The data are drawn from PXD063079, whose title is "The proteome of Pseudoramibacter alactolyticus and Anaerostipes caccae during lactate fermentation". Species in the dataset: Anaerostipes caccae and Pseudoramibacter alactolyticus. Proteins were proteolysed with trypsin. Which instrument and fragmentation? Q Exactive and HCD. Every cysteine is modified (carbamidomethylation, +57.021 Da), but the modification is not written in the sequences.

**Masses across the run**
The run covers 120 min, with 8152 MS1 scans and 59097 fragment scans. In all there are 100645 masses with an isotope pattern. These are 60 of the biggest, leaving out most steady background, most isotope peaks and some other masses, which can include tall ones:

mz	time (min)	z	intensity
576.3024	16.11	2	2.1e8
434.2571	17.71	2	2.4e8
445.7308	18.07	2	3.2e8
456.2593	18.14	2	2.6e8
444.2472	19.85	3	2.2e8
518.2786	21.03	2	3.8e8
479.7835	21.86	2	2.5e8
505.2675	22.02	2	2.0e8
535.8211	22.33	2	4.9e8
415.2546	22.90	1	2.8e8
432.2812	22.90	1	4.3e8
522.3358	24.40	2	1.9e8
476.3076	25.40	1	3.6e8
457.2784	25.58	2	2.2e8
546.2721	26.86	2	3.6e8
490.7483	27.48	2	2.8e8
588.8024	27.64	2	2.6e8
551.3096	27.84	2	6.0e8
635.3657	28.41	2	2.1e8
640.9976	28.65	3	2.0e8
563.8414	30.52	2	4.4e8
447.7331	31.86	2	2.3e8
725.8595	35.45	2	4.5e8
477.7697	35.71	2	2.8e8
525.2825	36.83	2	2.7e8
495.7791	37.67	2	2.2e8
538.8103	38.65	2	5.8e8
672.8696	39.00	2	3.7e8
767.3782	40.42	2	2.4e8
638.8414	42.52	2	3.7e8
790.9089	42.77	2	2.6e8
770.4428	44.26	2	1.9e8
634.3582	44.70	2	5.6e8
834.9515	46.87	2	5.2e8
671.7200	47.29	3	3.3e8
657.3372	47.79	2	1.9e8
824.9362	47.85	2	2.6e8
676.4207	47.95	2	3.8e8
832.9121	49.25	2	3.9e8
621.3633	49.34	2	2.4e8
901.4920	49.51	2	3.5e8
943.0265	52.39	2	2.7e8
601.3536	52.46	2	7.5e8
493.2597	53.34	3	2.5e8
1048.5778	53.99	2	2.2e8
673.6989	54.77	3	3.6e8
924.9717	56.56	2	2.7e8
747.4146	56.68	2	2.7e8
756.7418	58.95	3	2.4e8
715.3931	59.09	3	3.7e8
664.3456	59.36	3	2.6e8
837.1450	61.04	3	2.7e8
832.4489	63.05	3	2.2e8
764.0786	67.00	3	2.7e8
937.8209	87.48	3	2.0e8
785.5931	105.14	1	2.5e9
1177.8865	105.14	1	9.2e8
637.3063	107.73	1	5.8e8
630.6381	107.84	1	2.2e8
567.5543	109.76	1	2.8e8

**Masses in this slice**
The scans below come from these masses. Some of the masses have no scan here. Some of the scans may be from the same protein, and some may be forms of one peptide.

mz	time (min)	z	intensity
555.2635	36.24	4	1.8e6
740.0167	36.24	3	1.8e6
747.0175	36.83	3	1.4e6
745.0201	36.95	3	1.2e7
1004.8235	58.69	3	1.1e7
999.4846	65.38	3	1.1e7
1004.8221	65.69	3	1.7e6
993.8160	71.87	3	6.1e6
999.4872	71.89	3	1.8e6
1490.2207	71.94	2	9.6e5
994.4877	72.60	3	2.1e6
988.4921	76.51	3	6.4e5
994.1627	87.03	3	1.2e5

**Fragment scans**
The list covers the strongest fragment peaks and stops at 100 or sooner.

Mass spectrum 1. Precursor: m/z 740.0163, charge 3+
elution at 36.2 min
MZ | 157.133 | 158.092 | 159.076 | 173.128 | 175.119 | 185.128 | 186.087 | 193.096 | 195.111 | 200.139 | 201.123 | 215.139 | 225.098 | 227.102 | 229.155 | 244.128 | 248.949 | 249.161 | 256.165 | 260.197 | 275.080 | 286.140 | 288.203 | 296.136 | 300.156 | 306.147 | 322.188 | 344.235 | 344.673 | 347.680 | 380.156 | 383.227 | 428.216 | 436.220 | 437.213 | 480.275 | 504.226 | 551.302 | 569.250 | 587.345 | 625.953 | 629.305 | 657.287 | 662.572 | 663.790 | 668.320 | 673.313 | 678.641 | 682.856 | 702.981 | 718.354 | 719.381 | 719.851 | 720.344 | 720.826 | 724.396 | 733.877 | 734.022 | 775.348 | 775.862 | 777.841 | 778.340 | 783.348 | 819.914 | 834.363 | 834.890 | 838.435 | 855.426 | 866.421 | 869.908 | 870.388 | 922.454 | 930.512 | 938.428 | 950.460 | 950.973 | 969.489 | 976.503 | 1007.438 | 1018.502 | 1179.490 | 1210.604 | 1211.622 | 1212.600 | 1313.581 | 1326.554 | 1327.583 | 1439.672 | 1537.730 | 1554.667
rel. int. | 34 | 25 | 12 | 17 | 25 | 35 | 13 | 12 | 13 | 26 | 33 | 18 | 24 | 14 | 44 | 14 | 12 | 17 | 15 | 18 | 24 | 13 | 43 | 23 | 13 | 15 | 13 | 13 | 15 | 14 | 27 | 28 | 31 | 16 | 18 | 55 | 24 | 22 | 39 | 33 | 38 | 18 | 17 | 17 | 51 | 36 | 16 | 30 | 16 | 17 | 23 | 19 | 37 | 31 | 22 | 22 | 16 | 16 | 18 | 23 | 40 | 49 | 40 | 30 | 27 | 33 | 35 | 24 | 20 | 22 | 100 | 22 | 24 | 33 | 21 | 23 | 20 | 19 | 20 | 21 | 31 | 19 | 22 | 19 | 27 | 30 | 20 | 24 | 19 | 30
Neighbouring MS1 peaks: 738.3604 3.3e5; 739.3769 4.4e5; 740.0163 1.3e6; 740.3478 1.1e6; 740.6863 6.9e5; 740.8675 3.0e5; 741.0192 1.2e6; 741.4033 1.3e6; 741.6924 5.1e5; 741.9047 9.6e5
Plausible peptides: {"AIASHALN[Deamidated]IFGDHSDVYACR": "95%"}
Peak labels: a(2) = 157.133, y(1)-NH3 = 158.092, y(1) = 175.119, b(2) = 185.128, b(3) = 256.165, internal ASH = 296.136, internal ALN[Deamidated] = 300.156, internal HAL = 322.188, internal HALN[Deamidated] = 437.213, y(8)²⁺ = 504.226, b(6) = 551.302, y(4) = 569.250, y(11)²⁺ = 663.790, y(5) = 668.320, y(18)³⁺ = 678.641, b(14)²⁺ = 718.354, precursor-H2O³⁺ = 734.022, b(15)²⁺ = 775.862, y(13)²⁺ = 777.841, y(13)²⁺ iso1 = 778.340, y(6) = 783.348, y(14)²⁺ = 834.363, y(15)²⁺ = 869.908, y(7) = 870.388, y(16)²⁺ = 938.428, y(8) = 1007.438, y(10) = 1179.490, b(12) = 1211.622, y(11) = 1326.554, y(13) = 1554.667

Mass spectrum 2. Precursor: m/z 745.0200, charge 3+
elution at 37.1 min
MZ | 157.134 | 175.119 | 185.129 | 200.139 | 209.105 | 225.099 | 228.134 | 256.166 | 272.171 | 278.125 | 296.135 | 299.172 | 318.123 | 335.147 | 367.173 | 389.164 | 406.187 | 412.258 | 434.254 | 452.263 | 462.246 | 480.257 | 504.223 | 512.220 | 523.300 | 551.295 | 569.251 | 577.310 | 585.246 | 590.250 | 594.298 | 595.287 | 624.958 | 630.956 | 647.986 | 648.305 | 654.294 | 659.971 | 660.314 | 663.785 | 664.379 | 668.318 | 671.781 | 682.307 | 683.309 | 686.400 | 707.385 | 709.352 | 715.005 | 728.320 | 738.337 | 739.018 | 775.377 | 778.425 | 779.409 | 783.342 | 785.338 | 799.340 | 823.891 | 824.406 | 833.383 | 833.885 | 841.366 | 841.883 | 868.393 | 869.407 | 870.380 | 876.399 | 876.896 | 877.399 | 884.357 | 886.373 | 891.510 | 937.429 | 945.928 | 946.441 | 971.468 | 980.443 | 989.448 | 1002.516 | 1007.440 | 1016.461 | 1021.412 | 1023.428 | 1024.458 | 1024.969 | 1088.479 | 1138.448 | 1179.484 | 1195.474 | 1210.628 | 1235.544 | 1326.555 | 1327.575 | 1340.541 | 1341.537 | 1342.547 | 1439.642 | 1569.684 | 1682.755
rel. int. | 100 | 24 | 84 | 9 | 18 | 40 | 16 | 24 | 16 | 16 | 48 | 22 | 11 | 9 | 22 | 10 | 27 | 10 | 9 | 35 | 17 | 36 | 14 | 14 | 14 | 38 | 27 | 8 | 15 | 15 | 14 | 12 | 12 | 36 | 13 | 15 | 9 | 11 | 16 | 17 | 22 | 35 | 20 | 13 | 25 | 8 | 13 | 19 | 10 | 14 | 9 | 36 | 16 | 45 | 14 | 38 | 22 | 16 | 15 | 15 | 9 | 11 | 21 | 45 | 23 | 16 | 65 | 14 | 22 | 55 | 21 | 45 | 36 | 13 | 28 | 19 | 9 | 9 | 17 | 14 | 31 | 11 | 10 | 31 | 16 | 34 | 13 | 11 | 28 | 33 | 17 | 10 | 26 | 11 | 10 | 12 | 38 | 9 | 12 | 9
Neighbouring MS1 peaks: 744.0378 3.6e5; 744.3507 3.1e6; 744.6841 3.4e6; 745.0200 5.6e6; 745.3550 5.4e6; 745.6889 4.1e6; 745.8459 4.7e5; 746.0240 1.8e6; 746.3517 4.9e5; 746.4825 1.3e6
Relative to scan 1, the neutral mass is about 15.01 Da heavier. The peaks in common include that scan's b(2), b(3), b(6), y(1), y(4), y(5), y(6) and y(7). Moved by the same mass, divided by the ion's charge: that scan's y(13) to 1569.684, y(13)²⁺ to 785.338, y(14)²⁺ to 841.883, y(15)²⁺ to 877.399, y(16)²⁺ to 945.928.
Plausible peptides: {"AIASHALNIFGDH[Oxidation]SDVYACR": "70%", "something else": "30%"}
Peak labels: a(2) = 157.134, y(1) = 175.119, b(2) = 185.129, internal LN-CO = 200.139, internal HA = 209.105, internal SH = 225.099, internal LN = 228.134, b(3) = 256.166, internal ASH-H2O = 278.125, internal ASH = 296.135, internal ALN = 299.172, y(2)-NH3 = 318.123, y(2) = 335.147, internal ASHA = 367.173, y(3)-NH3 = 389.164, y(3) = 406.187, internal ALNI = 412.258, a(5) = 452.263, b(5)-H2O = 462.246, b(5) = 480.257, y(8)²⁺ = 512.220, a(6) = 523.300, b(6) = 551.295, y(4) = 569.251, y(17)³⁺ = 659.971, b(7) = 664.379, y(5) = 668.318, y(11)²⁺ = 671.781, y(12)²⁺ = 728.320, precursor-H2O³⁺ = 739.018, b(8) = 778.425, y(6) = 783.342, y(13)²⁺ = 785.338, b(16)-H2O²⁺ = 823.891, y(14)-NH3²⁺ = 833.383, y(14)-NH3²⁺ iso1 = 833.885, y(14)²⁺ = 841.883, y(15)-H2O²⁺ = 868.393, y(7) = 870.380, y(15)²⁺ = 877.399, b(9) = 891.510, y(16)-NH3²⁺ = 937.429, y(16)²⁺ = 945.928, y(17)-H2O²⁺ = 980.443, y(17)²⁺ = 989.448, y(18)-NH3²⁺ = 1016.461, y(8) = 1023.428, y(18)²⁺ = 1024.969, y(9) = 1138.448, y(10) = 1195.474, b(12) = 1210.628, y(11) = 1342.547, y(13) = 1569.684, y(14) = 1682.755

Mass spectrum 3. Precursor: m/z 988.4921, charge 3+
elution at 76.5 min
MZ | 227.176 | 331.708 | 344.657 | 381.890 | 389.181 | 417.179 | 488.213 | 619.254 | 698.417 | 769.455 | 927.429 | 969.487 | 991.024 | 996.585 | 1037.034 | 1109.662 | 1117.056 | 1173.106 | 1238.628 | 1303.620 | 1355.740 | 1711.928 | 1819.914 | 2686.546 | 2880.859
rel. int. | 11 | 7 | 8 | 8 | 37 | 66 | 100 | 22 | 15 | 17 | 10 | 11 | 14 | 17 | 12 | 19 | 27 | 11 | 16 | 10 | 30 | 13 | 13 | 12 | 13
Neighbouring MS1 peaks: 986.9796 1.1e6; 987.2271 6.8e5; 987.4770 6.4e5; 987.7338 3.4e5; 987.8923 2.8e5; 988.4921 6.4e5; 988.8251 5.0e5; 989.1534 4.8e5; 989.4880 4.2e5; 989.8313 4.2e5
Plausible peptides: {"[Gln->pyro-Glu]-QTGFAMLCSSSVQEVMDLGAVAHLSTIK": "90%"}
Peak labels: a(4) = 389.181, b(4) = 417.179, b(5) = 488.213, b(6) = 619.254, y(6) = 698.417, y(7) = 769.455, y(10) = 996.585, y(11) = 1109.662, y(22)²⁺ = 1173.106, y(23)²⁺ = 1238.628, y(13) = 1355.740, y(16) = 1711.928

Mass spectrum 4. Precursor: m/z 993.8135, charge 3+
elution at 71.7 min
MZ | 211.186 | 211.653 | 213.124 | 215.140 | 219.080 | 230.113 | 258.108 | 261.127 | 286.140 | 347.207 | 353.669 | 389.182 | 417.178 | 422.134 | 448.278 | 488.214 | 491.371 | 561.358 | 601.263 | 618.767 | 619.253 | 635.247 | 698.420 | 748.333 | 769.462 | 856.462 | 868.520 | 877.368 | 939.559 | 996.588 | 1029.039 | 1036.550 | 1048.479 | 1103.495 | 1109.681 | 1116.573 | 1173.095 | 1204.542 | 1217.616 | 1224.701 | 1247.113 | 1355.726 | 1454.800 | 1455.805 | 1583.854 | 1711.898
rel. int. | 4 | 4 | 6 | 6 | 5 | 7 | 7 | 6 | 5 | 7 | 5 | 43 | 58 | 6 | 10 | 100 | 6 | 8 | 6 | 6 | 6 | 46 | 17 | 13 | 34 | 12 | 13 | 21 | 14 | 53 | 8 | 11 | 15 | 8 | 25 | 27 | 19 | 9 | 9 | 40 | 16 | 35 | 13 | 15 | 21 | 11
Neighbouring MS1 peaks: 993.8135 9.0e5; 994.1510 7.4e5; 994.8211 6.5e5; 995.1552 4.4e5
Against scan 3, the neutral mass is about 15.96 Da heavier. Shared peaks include that scan's b(5), y(6), y(7), y(10), y(11), y(13), y(16) and y(22)²⁺.
Plausible peptides: {"[Gln->pyro-Glu]-QTGFAM[Oxidation]LCSSSVQEVMDLGAVAHLSTIK": "99%"}
Peak labels: internal TI = 215.140, internal AM[Oxidation] = 219.080, internal QE-CO = 230.113, internal QE = 258.108, internal M[Oxidation]L = 261.127, internal DLG = 286.140, a(4) = 389.182, b(4) = 417.178, internal CSSS = 422.134, y(4) = 448.278, b(5) = 488.214, y(5) = 561.358, b(6) = 635.247, y(6) = 698.420, b(7) = 748.333, y(7) = 769.462, y(16)²⁺ = 856.462, y(8) = 868.520, y(9) = 939.559, y(10) = 996.588, y(20)²⁺ = 1036.550, y(11) = 1109.681, y(21)²⁺ = 1116.573, y(22)²⁺ = 1173.095, y(12) = 1224.701, y(13) = 1355.726, y(14) = 1454.800, y(14) iso1 = 1455.805, y(15) = 1583.854, y(16) = 1711.898

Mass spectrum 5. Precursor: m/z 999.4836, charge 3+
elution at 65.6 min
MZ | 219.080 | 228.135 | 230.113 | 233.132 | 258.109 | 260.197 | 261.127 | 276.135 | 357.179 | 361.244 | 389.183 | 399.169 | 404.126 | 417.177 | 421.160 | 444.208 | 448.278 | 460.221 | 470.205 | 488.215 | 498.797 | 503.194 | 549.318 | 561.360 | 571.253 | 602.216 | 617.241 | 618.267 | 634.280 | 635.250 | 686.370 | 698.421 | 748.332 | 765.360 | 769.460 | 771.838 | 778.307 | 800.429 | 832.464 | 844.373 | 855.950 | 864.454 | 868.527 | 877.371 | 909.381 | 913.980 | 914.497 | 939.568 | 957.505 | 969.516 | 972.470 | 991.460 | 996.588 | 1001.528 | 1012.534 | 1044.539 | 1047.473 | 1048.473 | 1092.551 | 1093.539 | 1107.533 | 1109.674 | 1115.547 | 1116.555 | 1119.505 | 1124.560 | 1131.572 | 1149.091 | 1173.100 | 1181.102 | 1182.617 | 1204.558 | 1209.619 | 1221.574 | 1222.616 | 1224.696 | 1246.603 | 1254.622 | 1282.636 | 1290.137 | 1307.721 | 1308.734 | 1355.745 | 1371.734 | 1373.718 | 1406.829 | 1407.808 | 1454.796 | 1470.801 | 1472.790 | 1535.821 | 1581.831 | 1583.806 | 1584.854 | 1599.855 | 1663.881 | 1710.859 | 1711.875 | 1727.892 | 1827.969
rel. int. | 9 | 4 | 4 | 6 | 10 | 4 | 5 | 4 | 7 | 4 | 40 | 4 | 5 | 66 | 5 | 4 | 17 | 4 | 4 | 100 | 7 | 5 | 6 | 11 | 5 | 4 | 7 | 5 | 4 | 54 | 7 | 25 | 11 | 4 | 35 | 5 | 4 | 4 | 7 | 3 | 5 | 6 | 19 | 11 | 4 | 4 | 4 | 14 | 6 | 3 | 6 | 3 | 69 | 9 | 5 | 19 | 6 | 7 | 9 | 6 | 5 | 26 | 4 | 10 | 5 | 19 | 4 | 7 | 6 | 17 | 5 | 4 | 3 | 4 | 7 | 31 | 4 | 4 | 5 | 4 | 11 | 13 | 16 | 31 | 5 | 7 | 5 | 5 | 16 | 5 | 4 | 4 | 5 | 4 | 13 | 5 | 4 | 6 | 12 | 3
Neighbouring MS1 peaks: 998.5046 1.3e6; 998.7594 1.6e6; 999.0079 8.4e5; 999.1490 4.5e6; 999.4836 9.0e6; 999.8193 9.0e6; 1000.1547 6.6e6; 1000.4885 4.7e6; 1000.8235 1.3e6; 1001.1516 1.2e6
Relative to scan 4, this peptide measures about 17.01 Da heavier. Shared peaks include that scan's y(5), y(6), y(7), y(8), y(9), y(10), y(11) and y(12).
Plausible peptides: {"QTGFAMLCSSSVQEVM[Oxidation]DLGAVAHLSTIK": "90%"}
Peak labels: internal VQ = 228.135, b(2) = 230.113, internal QE = 258.109, y(2) = 260.197, internal GFA = 276.135, internal VQE = 357.179, y(3) = 361.244, b(4)-NH3 = 417.177, internal SVQE = 444.208, y(4) = 448.278, b(5)-NH3 = 488.215, y(10)²⁺ = 498.797, y(5) = 561.360, b(6)-H2O = 618.267, y(13)²⁺ = 686.370, y(6) = 698.421, y(7) = 769.460, y(15)²⁺ = 800.429, y(16)-NH3²⁺ = 855.950, y(16)²⁺ = 864.454, y(8) = 868.527, y(17)²⁺ = 913.980, y(9) = 939.568, y(18)²⁺ = 957.505, y(10) = 996.588, y(20)-CH4SO²⁺ = 1012.534, y(20)²⁺ = 1044.539, y(21)-CH4SO²⁺ = 1092.551, y(11) = 1109.674, y(21)-H2O²⁺ = 1115.547, y(21)²⁺ = 1124.560, y(22)-CH4SO²⁺ = 1149.091, y(22)²⁺ = 1181.102, y(12) = 1224.696, y(23)²⁺ = 1246.603, y(13) = 1371.734, y(14) = 1470.801, y(15)-H2O = 1581.831, y(15) = 1599.855, y(16)-NH3 = 1710.859, y(16)-NH3 iso1 = 1711.875, y(16) = 1727.892

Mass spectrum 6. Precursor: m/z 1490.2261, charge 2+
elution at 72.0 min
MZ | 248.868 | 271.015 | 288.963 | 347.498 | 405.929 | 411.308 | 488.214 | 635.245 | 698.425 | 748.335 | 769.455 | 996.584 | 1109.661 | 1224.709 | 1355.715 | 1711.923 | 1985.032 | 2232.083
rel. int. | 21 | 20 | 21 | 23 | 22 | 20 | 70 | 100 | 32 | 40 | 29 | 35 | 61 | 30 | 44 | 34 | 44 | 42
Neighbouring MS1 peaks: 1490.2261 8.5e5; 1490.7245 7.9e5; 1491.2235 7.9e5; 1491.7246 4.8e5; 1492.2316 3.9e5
Same neutral mass as scan 4, in a different charge state and at about the same time. The peaks in common include scan 4's b(7), y(6), y(7), y(10), y(11), y(12), y(13) and y(16).
Plausible peptides: {"[Gln->pyro-Glu]-QTGFAM[Oxidation]LCSSSVQEVMDLGAVAHLSTIK": "90%"}
Peak labels: b(5) = 488.214, b(6) = 635.245, y(6) = 698.425, b(7) = 748.335, y(7) = 769.455, y(10) = 996.584, y(11) = 1109.661, y(12) = 1224.709, y(13) = 1355.715, y(16) = 1711.923, y(19) = 1985.032, y(21) = 2232.083

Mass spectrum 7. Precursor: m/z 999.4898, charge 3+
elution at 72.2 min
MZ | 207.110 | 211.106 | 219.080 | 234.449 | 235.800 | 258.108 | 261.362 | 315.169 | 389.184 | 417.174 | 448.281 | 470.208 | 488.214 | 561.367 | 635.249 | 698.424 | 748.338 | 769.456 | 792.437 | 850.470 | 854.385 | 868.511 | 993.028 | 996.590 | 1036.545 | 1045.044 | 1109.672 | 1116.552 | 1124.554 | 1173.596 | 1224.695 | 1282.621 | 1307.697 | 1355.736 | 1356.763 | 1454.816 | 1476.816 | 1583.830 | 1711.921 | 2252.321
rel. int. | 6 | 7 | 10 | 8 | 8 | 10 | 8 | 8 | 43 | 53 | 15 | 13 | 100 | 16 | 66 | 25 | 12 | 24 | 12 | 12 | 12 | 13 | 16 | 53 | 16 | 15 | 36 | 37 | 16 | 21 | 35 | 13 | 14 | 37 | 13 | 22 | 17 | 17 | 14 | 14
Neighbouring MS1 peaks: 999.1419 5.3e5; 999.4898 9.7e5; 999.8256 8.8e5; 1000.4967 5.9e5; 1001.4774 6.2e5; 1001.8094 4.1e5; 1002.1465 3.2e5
The same precursor as scan 5, but 7 min later. A modification may sit on another residue here, which would move the fragments between the two sites. Recurring here: scan 5's y(4), y(5), y(6), y(7), y(8), y(10), y(11) and y(12).
Plausible peptides: {"QTGFAM[Oxidation]LCSSSVQEVMDLGAVAHLSTIK": "99%"}
Peak labels: internal AM[Oxidation] = 219.080, internal QE = 258.108, internal SVQ = 315.169, b(4)-NH3 = 417.174, y(4) = 448.281, b(5)-NH3 = 488.214, y(5) = 561.367, b(6)-NH3 = 635.249, y(6) = 698.424, b(7)-NH3 = 748.338, y(7) = 769.456, y(15)²⁺ = 792.437, y(8) = 868.511, y(19)²⁺ = 993.028, y(10) = 996.590, y(20)²⁺ = 1036.545, y(11) = 1109.672, y(21)²⁺ = 1116.552, y(12) = 1224.695, y(13) = 1355.736, y(14) = 1454.816, y(15) = 1583.830, y(16) = 1711.921

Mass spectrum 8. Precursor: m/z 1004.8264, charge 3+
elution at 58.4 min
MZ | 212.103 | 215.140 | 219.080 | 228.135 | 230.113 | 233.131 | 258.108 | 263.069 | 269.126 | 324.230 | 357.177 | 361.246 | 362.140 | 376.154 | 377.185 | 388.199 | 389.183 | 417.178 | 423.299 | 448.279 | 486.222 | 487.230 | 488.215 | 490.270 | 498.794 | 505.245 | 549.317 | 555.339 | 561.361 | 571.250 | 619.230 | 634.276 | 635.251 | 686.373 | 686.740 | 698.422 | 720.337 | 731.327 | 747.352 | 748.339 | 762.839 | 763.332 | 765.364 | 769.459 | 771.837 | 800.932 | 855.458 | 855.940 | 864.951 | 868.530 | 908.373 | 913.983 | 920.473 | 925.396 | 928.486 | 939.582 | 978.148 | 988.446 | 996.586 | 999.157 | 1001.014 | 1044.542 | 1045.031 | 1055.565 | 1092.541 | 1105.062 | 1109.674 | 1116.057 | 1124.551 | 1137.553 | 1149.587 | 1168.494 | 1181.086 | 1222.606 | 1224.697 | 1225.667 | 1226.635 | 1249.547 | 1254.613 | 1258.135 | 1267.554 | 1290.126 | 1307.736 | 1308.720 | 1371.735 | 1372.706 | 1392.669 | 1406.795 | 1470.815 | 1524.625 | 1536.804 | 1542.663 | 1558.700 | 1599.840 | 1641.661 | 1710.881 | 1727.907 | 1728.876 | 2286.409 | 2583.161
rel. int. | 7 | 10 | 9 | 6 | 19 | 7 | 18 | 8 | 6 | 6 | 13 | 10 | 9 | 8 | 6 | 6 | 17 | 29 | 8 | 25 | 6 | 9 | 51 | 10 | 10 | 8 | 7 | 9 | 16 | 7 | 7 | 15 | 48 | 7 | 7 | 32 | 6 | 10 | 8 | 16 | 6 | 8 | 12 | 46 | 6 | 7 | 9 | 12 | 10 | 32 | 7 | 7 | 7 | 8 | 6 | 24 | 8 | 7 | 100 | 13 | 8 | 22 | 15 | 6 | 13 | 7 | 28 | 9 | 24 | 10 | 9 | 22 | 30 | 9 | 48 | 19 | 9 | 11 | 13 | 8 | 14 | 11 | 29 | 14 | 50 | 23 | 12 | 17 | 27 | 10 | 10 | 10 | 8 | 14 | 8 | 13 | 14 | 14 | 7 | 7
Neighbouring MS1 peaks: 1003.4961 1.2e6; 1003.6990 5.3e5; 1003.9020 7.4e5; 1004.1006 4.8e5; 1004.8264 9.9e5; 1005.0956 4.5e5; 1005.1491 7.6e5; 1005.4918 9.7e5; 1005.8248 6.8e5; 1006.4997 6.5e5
Relative to scan 7, this peptide measures about 16.01 Da heavier. Shared peaks include that scan's y(4), y(5), y(6), y(7), y(8), y(10), y(11) and y(12). Moved by the same mass, divided by the ion's charge: that scan's y(13) to 1371.735, y(14) to 1470.815, y(15) to 1599.840, y(16) to 1727.907, y(19)²⁺ to 1001.014.
Plausible peptides: {"QTGFAM[Oxidation]LCSSSVQEVM[Oxidation]DLGAVAHLSTIK": "99%"}
Peak labels: b(2)-H2O = 212.103, internal TI = 215.140, internal AM[Oxidation] = 219.080, internal VQ = 228.135, b(2) = 230.113, internal QE = 258.108, internal M[Oxidation]D = 263.069, b(3)-H2O = 269.126, internal VQE = 357.177, y(3) = 361.246, internal VM[Oxidation]D = 362.140, internal EVM[Oxidation] = 376.154, internal TGFA = 377.185, b(4)-NH3 = 417.178, y(4) = 448.279, b(5)-H2O = 487.230, b(5)-NH3 = 488.215, y(10)²⁺ = 498.794, b(5) = 505.245, y(11)²⁺ = 555.339, y(5) = 561.361, b(6)-H2O = 634.276, b(6)-NH3 = 635.251, y(13)²⁺ = 686.373, y(6) = 698.422, b(7)-H2O = 747.352, b(7)-NH3 = 748.339, b(7) = 765.364, y(7) = 769.459, y(16)-H2O²⁺ = 855.458, y(16)-NH3²⁺ = 855.940, y(8) = 868.530, b(8)-NH3 = 908.373, y(17)²⁺ = 913.983, b(8) = 925.396, y(10) = 996.586, precursor-NH3³⁺ = 999.157, y(19)²⁺ = 1001.014, y(20)²⁺ = 1044.542, y(11) = 1109.674, y(21)-NH3²⁺ = 1116.057, y(21)²⁺ = 1124.551, b(11)-H2O = 1168.494, y(22)²⁺ = 1181.086, y(12) = 1224.697, y(23)²⁺ = 1254.613, y(24)-CH4SO²⁺ = 1258.135, b(12)-H2O = 1267.554, y(24)²⁺ = 1290.126, y(13)-CH4SO = 1307.736, y(13) = 1371.735, y(14)-CH4SO = 1406.795, y(14) = 1470.815, b(14)-H2O = 1524.625, b(14) = 1542.663, y(15) = 1599.840, y(16)-NH3 = 1710.881, y(16) = 1727.907

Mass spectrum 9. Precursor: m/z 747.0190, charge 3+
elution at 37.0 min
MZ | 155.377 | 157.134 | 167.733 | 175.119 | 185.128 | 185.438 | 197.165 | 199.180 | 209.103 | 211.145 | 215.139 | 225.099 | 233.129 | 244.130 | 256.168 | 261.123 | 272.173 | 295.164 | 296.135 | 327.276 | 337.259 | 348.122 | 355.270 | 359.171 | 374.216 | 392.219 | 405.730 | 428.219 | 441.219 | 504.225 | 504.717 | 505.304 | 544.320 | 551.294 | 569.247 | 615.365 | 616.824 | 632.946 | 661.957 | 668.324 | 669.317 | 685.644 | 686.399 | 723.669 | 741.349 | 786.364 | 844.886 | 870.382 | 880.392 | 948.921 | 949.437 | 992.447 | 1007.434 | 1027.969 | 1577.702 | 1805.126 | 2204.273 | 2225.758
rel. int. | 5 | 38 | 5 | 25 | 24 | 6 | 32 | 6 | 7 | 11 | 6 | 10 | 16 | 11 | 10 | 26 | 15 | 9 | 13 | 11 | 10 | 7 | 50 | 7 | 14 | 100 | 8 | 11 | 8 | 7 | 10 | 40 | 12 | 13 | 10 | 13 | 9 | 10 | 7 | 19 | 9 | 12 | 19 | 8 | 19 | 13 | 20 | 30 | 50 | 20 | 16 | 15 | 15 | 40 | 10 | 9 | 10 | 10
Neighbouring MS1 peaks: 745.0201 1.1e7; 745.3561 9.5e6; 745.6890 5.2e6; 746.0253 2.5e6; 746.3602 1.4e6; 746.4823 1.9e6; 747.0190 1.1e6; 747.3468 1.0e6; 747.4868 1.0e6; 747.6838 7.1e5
Relative to scan 1, the neutral mass is about 21.01 Da heavier. The peaks in common include that scan's b(3), b(6), y(1), y(4), y(5), y(7), y(8) and y(8)²⁺. Moved by the same mass, divided by the ion's charge: scan 1's b(15)²⁺ to 786.364, y(14)²⁺ to 844.886, y(15)²⁺ to 880.392, y(16)²⁺ to 948.921, y(18)³⁺ to 685.644.
Plausible peptides: {"AIASHALNIFGDHSDVYACR, carrying a sodium ion in place of a proton (+21.982 Da) at an undetermined site": "90%"}
Peak labels: a(2) = 157.134, y(1) = 175.119, b(2) = 185.128, b(3) = 256.168, internal ASH = 296.135, y(8)²⁺ = 504.225, b(6) = 551.294, y(4) = 569.247, y(5) = 668.324, y(18)³⁺ = 685.644, precursor-NH3³⁺ = 741.349, b(15)²⁺ = 786.364, y(14)²⁺ = 844.886, y(7) = 870.382, y(15)²⁺ = 880.392, y(16)²⁺ = 948.921, y(17)²⁺ = 992.447, y(8) = 1007.434, y(18)²⁺ = 1027.969

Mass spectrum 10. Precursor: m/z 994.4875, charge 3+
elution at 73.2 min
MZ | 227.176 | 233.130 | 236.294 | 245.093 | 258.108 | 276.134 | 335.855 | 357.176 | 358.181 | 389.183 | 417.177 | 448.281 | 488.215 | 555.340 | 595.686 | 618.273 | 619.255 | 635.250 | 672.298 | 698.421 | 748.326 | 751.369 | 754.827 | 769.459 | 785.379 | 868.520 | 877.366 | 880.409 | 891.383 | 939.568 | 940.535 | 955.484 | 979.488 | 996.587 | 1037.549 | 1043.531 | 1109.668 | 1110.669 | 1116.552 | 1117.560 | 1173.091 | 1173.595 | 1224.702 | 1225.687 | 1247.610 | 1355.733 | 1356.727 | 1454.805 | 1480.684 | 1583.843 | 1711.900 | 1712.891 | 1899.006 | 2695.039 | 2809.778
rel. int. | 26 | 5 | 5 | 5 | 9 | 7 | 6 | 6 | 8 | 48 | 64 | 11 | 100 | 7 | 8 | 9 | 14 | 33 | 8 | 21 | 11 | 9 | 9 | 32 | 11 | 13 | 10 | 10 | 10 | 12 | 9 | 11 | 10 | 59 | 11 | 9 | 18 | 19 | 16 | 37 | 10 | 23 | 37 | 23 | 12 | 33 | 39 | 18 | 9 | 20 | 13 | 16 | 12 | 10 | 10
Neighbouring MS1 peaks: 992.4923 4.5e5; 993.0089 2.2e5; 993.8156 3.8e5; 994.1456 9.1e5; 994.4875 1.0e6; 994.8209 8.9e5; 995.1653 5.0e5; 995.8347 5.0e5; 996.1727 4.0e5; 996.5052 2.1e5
Plausible peptides: {"QTGFAMLCSSSVQEVMDLGAVAHLSTIK as its M+1 isotope": "35%", "Q[Deamidated]TGFAMLCSSSVQEVMDLGAVAHLSTIK": "30%", "QTGFAMLCSSSVQ[Deamidated]EVMDLGAVAHLSTIK": "20%", "something else": "15%"}
Peak labels, taking the likeliest candidate: internal QE = 258.108, internal GFA = 276.134, internal VQE = 357.176, b(4)-NH3 = 417.177, y(4) = 448.281, b(5)-NH3 = 488.215, y(11)²⁺ = 555.340, b(6)-H2O = 618.273, b(6)-NH3 = 619.255, y(6) = 698.421, y(7) = 769.459, y(8) = 868.520, b(8)-H2O = 891.383, y(9) = 939.568, y(10) = 996.587, y(11) = 1109.668, y(11) iso1 = 1110.669, y(21)²⁺ = 1116.552, y(22)²⁺ = 1173.091, y(22)²⁺ iso1 = 1173.595, y(12) = 1224.702, y(13) = 1355.733, y(13) iso1 = 1356.727, y(14) = 1454.805, y(15) = 1583.843, y(16) = 1711.900, y(16) iso1 = 1712.891

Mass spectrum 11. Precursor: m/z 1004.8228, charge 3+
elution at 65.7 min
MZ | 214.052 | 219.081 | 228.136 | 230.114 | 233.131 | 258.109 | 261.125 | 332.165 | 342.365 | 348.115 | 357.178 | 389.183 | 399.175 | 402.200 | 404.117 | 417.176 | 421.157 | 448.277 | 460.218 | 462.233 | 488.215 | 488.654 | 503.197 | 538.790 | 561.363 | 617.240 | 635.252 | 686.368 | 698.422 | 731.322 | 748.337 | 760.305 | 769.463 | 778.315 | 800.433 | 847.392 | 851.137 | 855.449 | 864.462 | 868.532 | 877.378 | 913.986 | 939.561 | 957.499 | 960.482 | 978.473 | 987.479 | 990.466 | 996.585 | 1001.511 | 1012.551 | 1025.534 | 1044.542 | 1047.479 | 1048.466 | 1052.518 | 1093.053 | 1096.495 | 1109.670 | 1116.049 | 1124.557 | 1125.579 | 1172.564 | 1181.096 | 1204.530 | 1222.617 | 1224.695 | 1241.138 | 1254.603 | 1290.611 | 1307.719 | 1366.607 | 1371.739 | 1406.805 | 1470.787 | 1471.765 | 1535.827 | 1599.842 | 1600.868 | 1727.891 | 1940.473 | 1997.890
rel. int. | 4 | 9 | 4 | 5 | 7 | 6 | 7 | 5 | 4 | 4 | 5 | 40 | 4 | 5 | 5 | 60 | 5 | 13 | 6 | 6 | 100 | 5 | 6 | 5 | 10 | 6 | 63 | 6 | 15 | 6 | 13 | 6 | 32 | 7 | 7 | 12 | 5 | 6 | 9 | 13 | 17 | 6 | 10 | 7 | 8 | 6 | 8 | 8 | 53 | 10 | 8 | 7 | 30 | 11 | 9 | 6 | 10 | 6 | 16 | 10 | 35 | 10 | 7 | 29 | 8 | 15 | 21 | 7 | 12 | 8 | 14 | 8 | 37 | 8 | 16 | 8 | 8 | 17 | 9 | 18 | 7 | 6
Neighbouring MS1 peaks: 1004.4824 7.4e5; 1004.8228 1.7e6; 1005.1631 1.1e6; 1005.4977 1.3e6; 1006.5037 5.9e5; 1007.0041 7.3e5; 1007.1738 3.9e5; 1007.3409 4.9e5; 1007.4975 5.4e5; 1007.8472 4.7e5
The same precursor as scan 8, but 7 min later. The peaks in common include that scan's y(14), y(15), y(16), y(17)²⁺, y(20)²⁺, y(21)²⁺, y(22)²⁺ and y(23)²⁺.
Plausible peptides: {"QTGFAM[Oxidation]LCSSSVQEVM[Oxidation]DLGAVAHLSTIK": "99%"}
Peak labels: internal AM[Oxidation] = 219.081, internal VQ = 228.136, b(2) = 230.114, internal M[Oxidation]L-CO = 233.131, internal QE = 258.109, internal M[Oxidation]L = 261.125, internal AM[Oxidation]L = 332.165, internal VQE = 357.178, internal SSVQ = 402.200, b(4)-NH3 = 417.176, internal M[Oxidation]LC = 421.157, y(4) = 448.277, b(5)-NH3 = 488.215, y(5) = 561.363, b(6)-NH3 = 635.252, y(13)²⁺ = 686.368, y(6) = 698.422, b(7)-NH3 = 748.337, y(7) = 769.463, y(15)²⁺ = 800.433, y(16)-H2O²⁺ = 855.449, y(16)²⁺ = 864.462, y(8) = 868.532, y(17)²⁺ = 913.986, y(9) = 939.561, y(18)²⁺ = 957.499, y(10) = 996.585, y(20)²⁺ = 1044.542, y(11) = 1109.670, y(21)-NH3²⁺ = 1116.049, y(21)²⁺ = 1124.557, y(22)-NH3²⁺ = 1172.564, y(22)²⁺ = 1181.096, y(23)-CH4SO²⁺ = 1222.617, y(12) = 1224.695, y(23)²⁺ = 1254.603, y(13) = 1371.739, y(14)-CH4SO = 1406.805, y(14) = 1470.787, y(15) = 1599.842, y(16) = 1727.891

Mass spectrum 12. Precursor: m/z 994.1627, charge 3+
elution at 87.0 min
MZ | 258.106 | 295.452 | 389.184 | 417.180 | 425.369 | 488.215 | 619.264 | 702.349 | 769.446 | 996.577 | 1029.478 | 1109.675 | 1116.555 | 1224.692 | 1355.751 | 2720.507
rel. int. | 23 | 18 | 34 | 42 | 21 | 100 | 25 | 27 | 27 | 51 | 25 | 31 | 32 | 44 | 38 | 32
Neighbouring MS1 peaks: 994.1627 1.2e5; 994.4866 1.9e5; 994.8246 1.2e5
Compared with scan 5, the neutral mass is about 15.96 Da lighter. Shared peaks include scan 5's y(7), y(10), y(11) and y(12). Shifted by that mass, divided by the ion's charge: that scan's y(13) to 1355.751, y(21)²⁺ to 1116.555.
Plausible peptides: {"QTGFAMLCSSSVQEVMDLGAVAHLSTIK": "60%", "something else": "40%"}
Peak labels: internal QE = 258.106, b(4)-NH3 = 417.180, b(5)-NH3 = 488.215, b(6)-NH3 = 619.264, y(7) = 769.446, y(10) = 996.577, y(11) = 1109.675, y(21)²⁺ = 1116.555, y(12) = 1224.692, y(13) = 1355.751

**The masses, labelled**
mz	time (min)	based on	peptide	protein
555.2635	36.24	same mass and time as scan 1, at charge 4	AIASHALN[Deamidated]IFGDHSDVYACR	nifJ
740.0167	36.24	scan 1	AIASHALN[Deamidated]IFGDHSDVYACR	nifJ
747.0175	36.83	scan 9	AIASHALNIFGDHSDVYACR with a sodium ion in place of a proton (+21.982 Da) (unlocalised)	nifJ
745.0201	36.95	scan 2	AIASHALNIFGDH[Oxidation]SDVYACR (uncertain)	nifJ, if the peptide is right
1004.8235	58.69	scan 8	QTGFAM[Oxidation]LCSSSVQEVM[Oxidation]DLGAVAHLSTIK	nifJ
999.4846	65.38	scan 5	QTGFAMLCSSSVQEVM[Oxidation]DLGAVAHLSTIK	nifJ
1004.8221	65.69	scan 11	QTGFAM[Oxidation]LCSSSVQEVM[Oxidation]DLGAVAHLSTIK	nifJ
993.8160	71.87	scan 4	[Gln->pyro-Glu]-QTGFAM[Oxidation]LCSSSVQEVMDLGAVAHLSTIK	nifJ
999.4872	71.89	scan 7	QTGFAM[Oxidation]LCSSSVQEVMDLGAVAHLSTIK	nifJ
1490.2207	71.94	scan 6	[Gln->pyro-Glu]-QTGFAM[Oxidation]LCSSSVQEVMDLGAVAHLSTIK	nifJ
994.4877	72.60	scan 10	QTGFAMLCSSSVQEVMDLGAVAHLSTIK as its M+1 isotope (modification uncertain)	nifJ
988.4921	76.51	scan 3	[Gln->pyro-Glu]-QTGFAMLCSSSVQEVMDLGAVAHLSTIK	nifJ
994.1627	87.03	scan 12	QTGFAMLCSSSVQEVMDLGAVAHLSTIK (uncertain)	nifJ, if the peptide is right

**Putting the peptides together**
- Scans 1, 3, 4, 5, 6, 7, 8, 9, 10 and 11: 2 peptides of Pyruvate:ferredoxin oxidoreductase (nifJ, B0MBA7, Anaerostipes caccae). These scans cover residues 115-162 of its 1174 residues. Scans 2 and 12 may belong here too.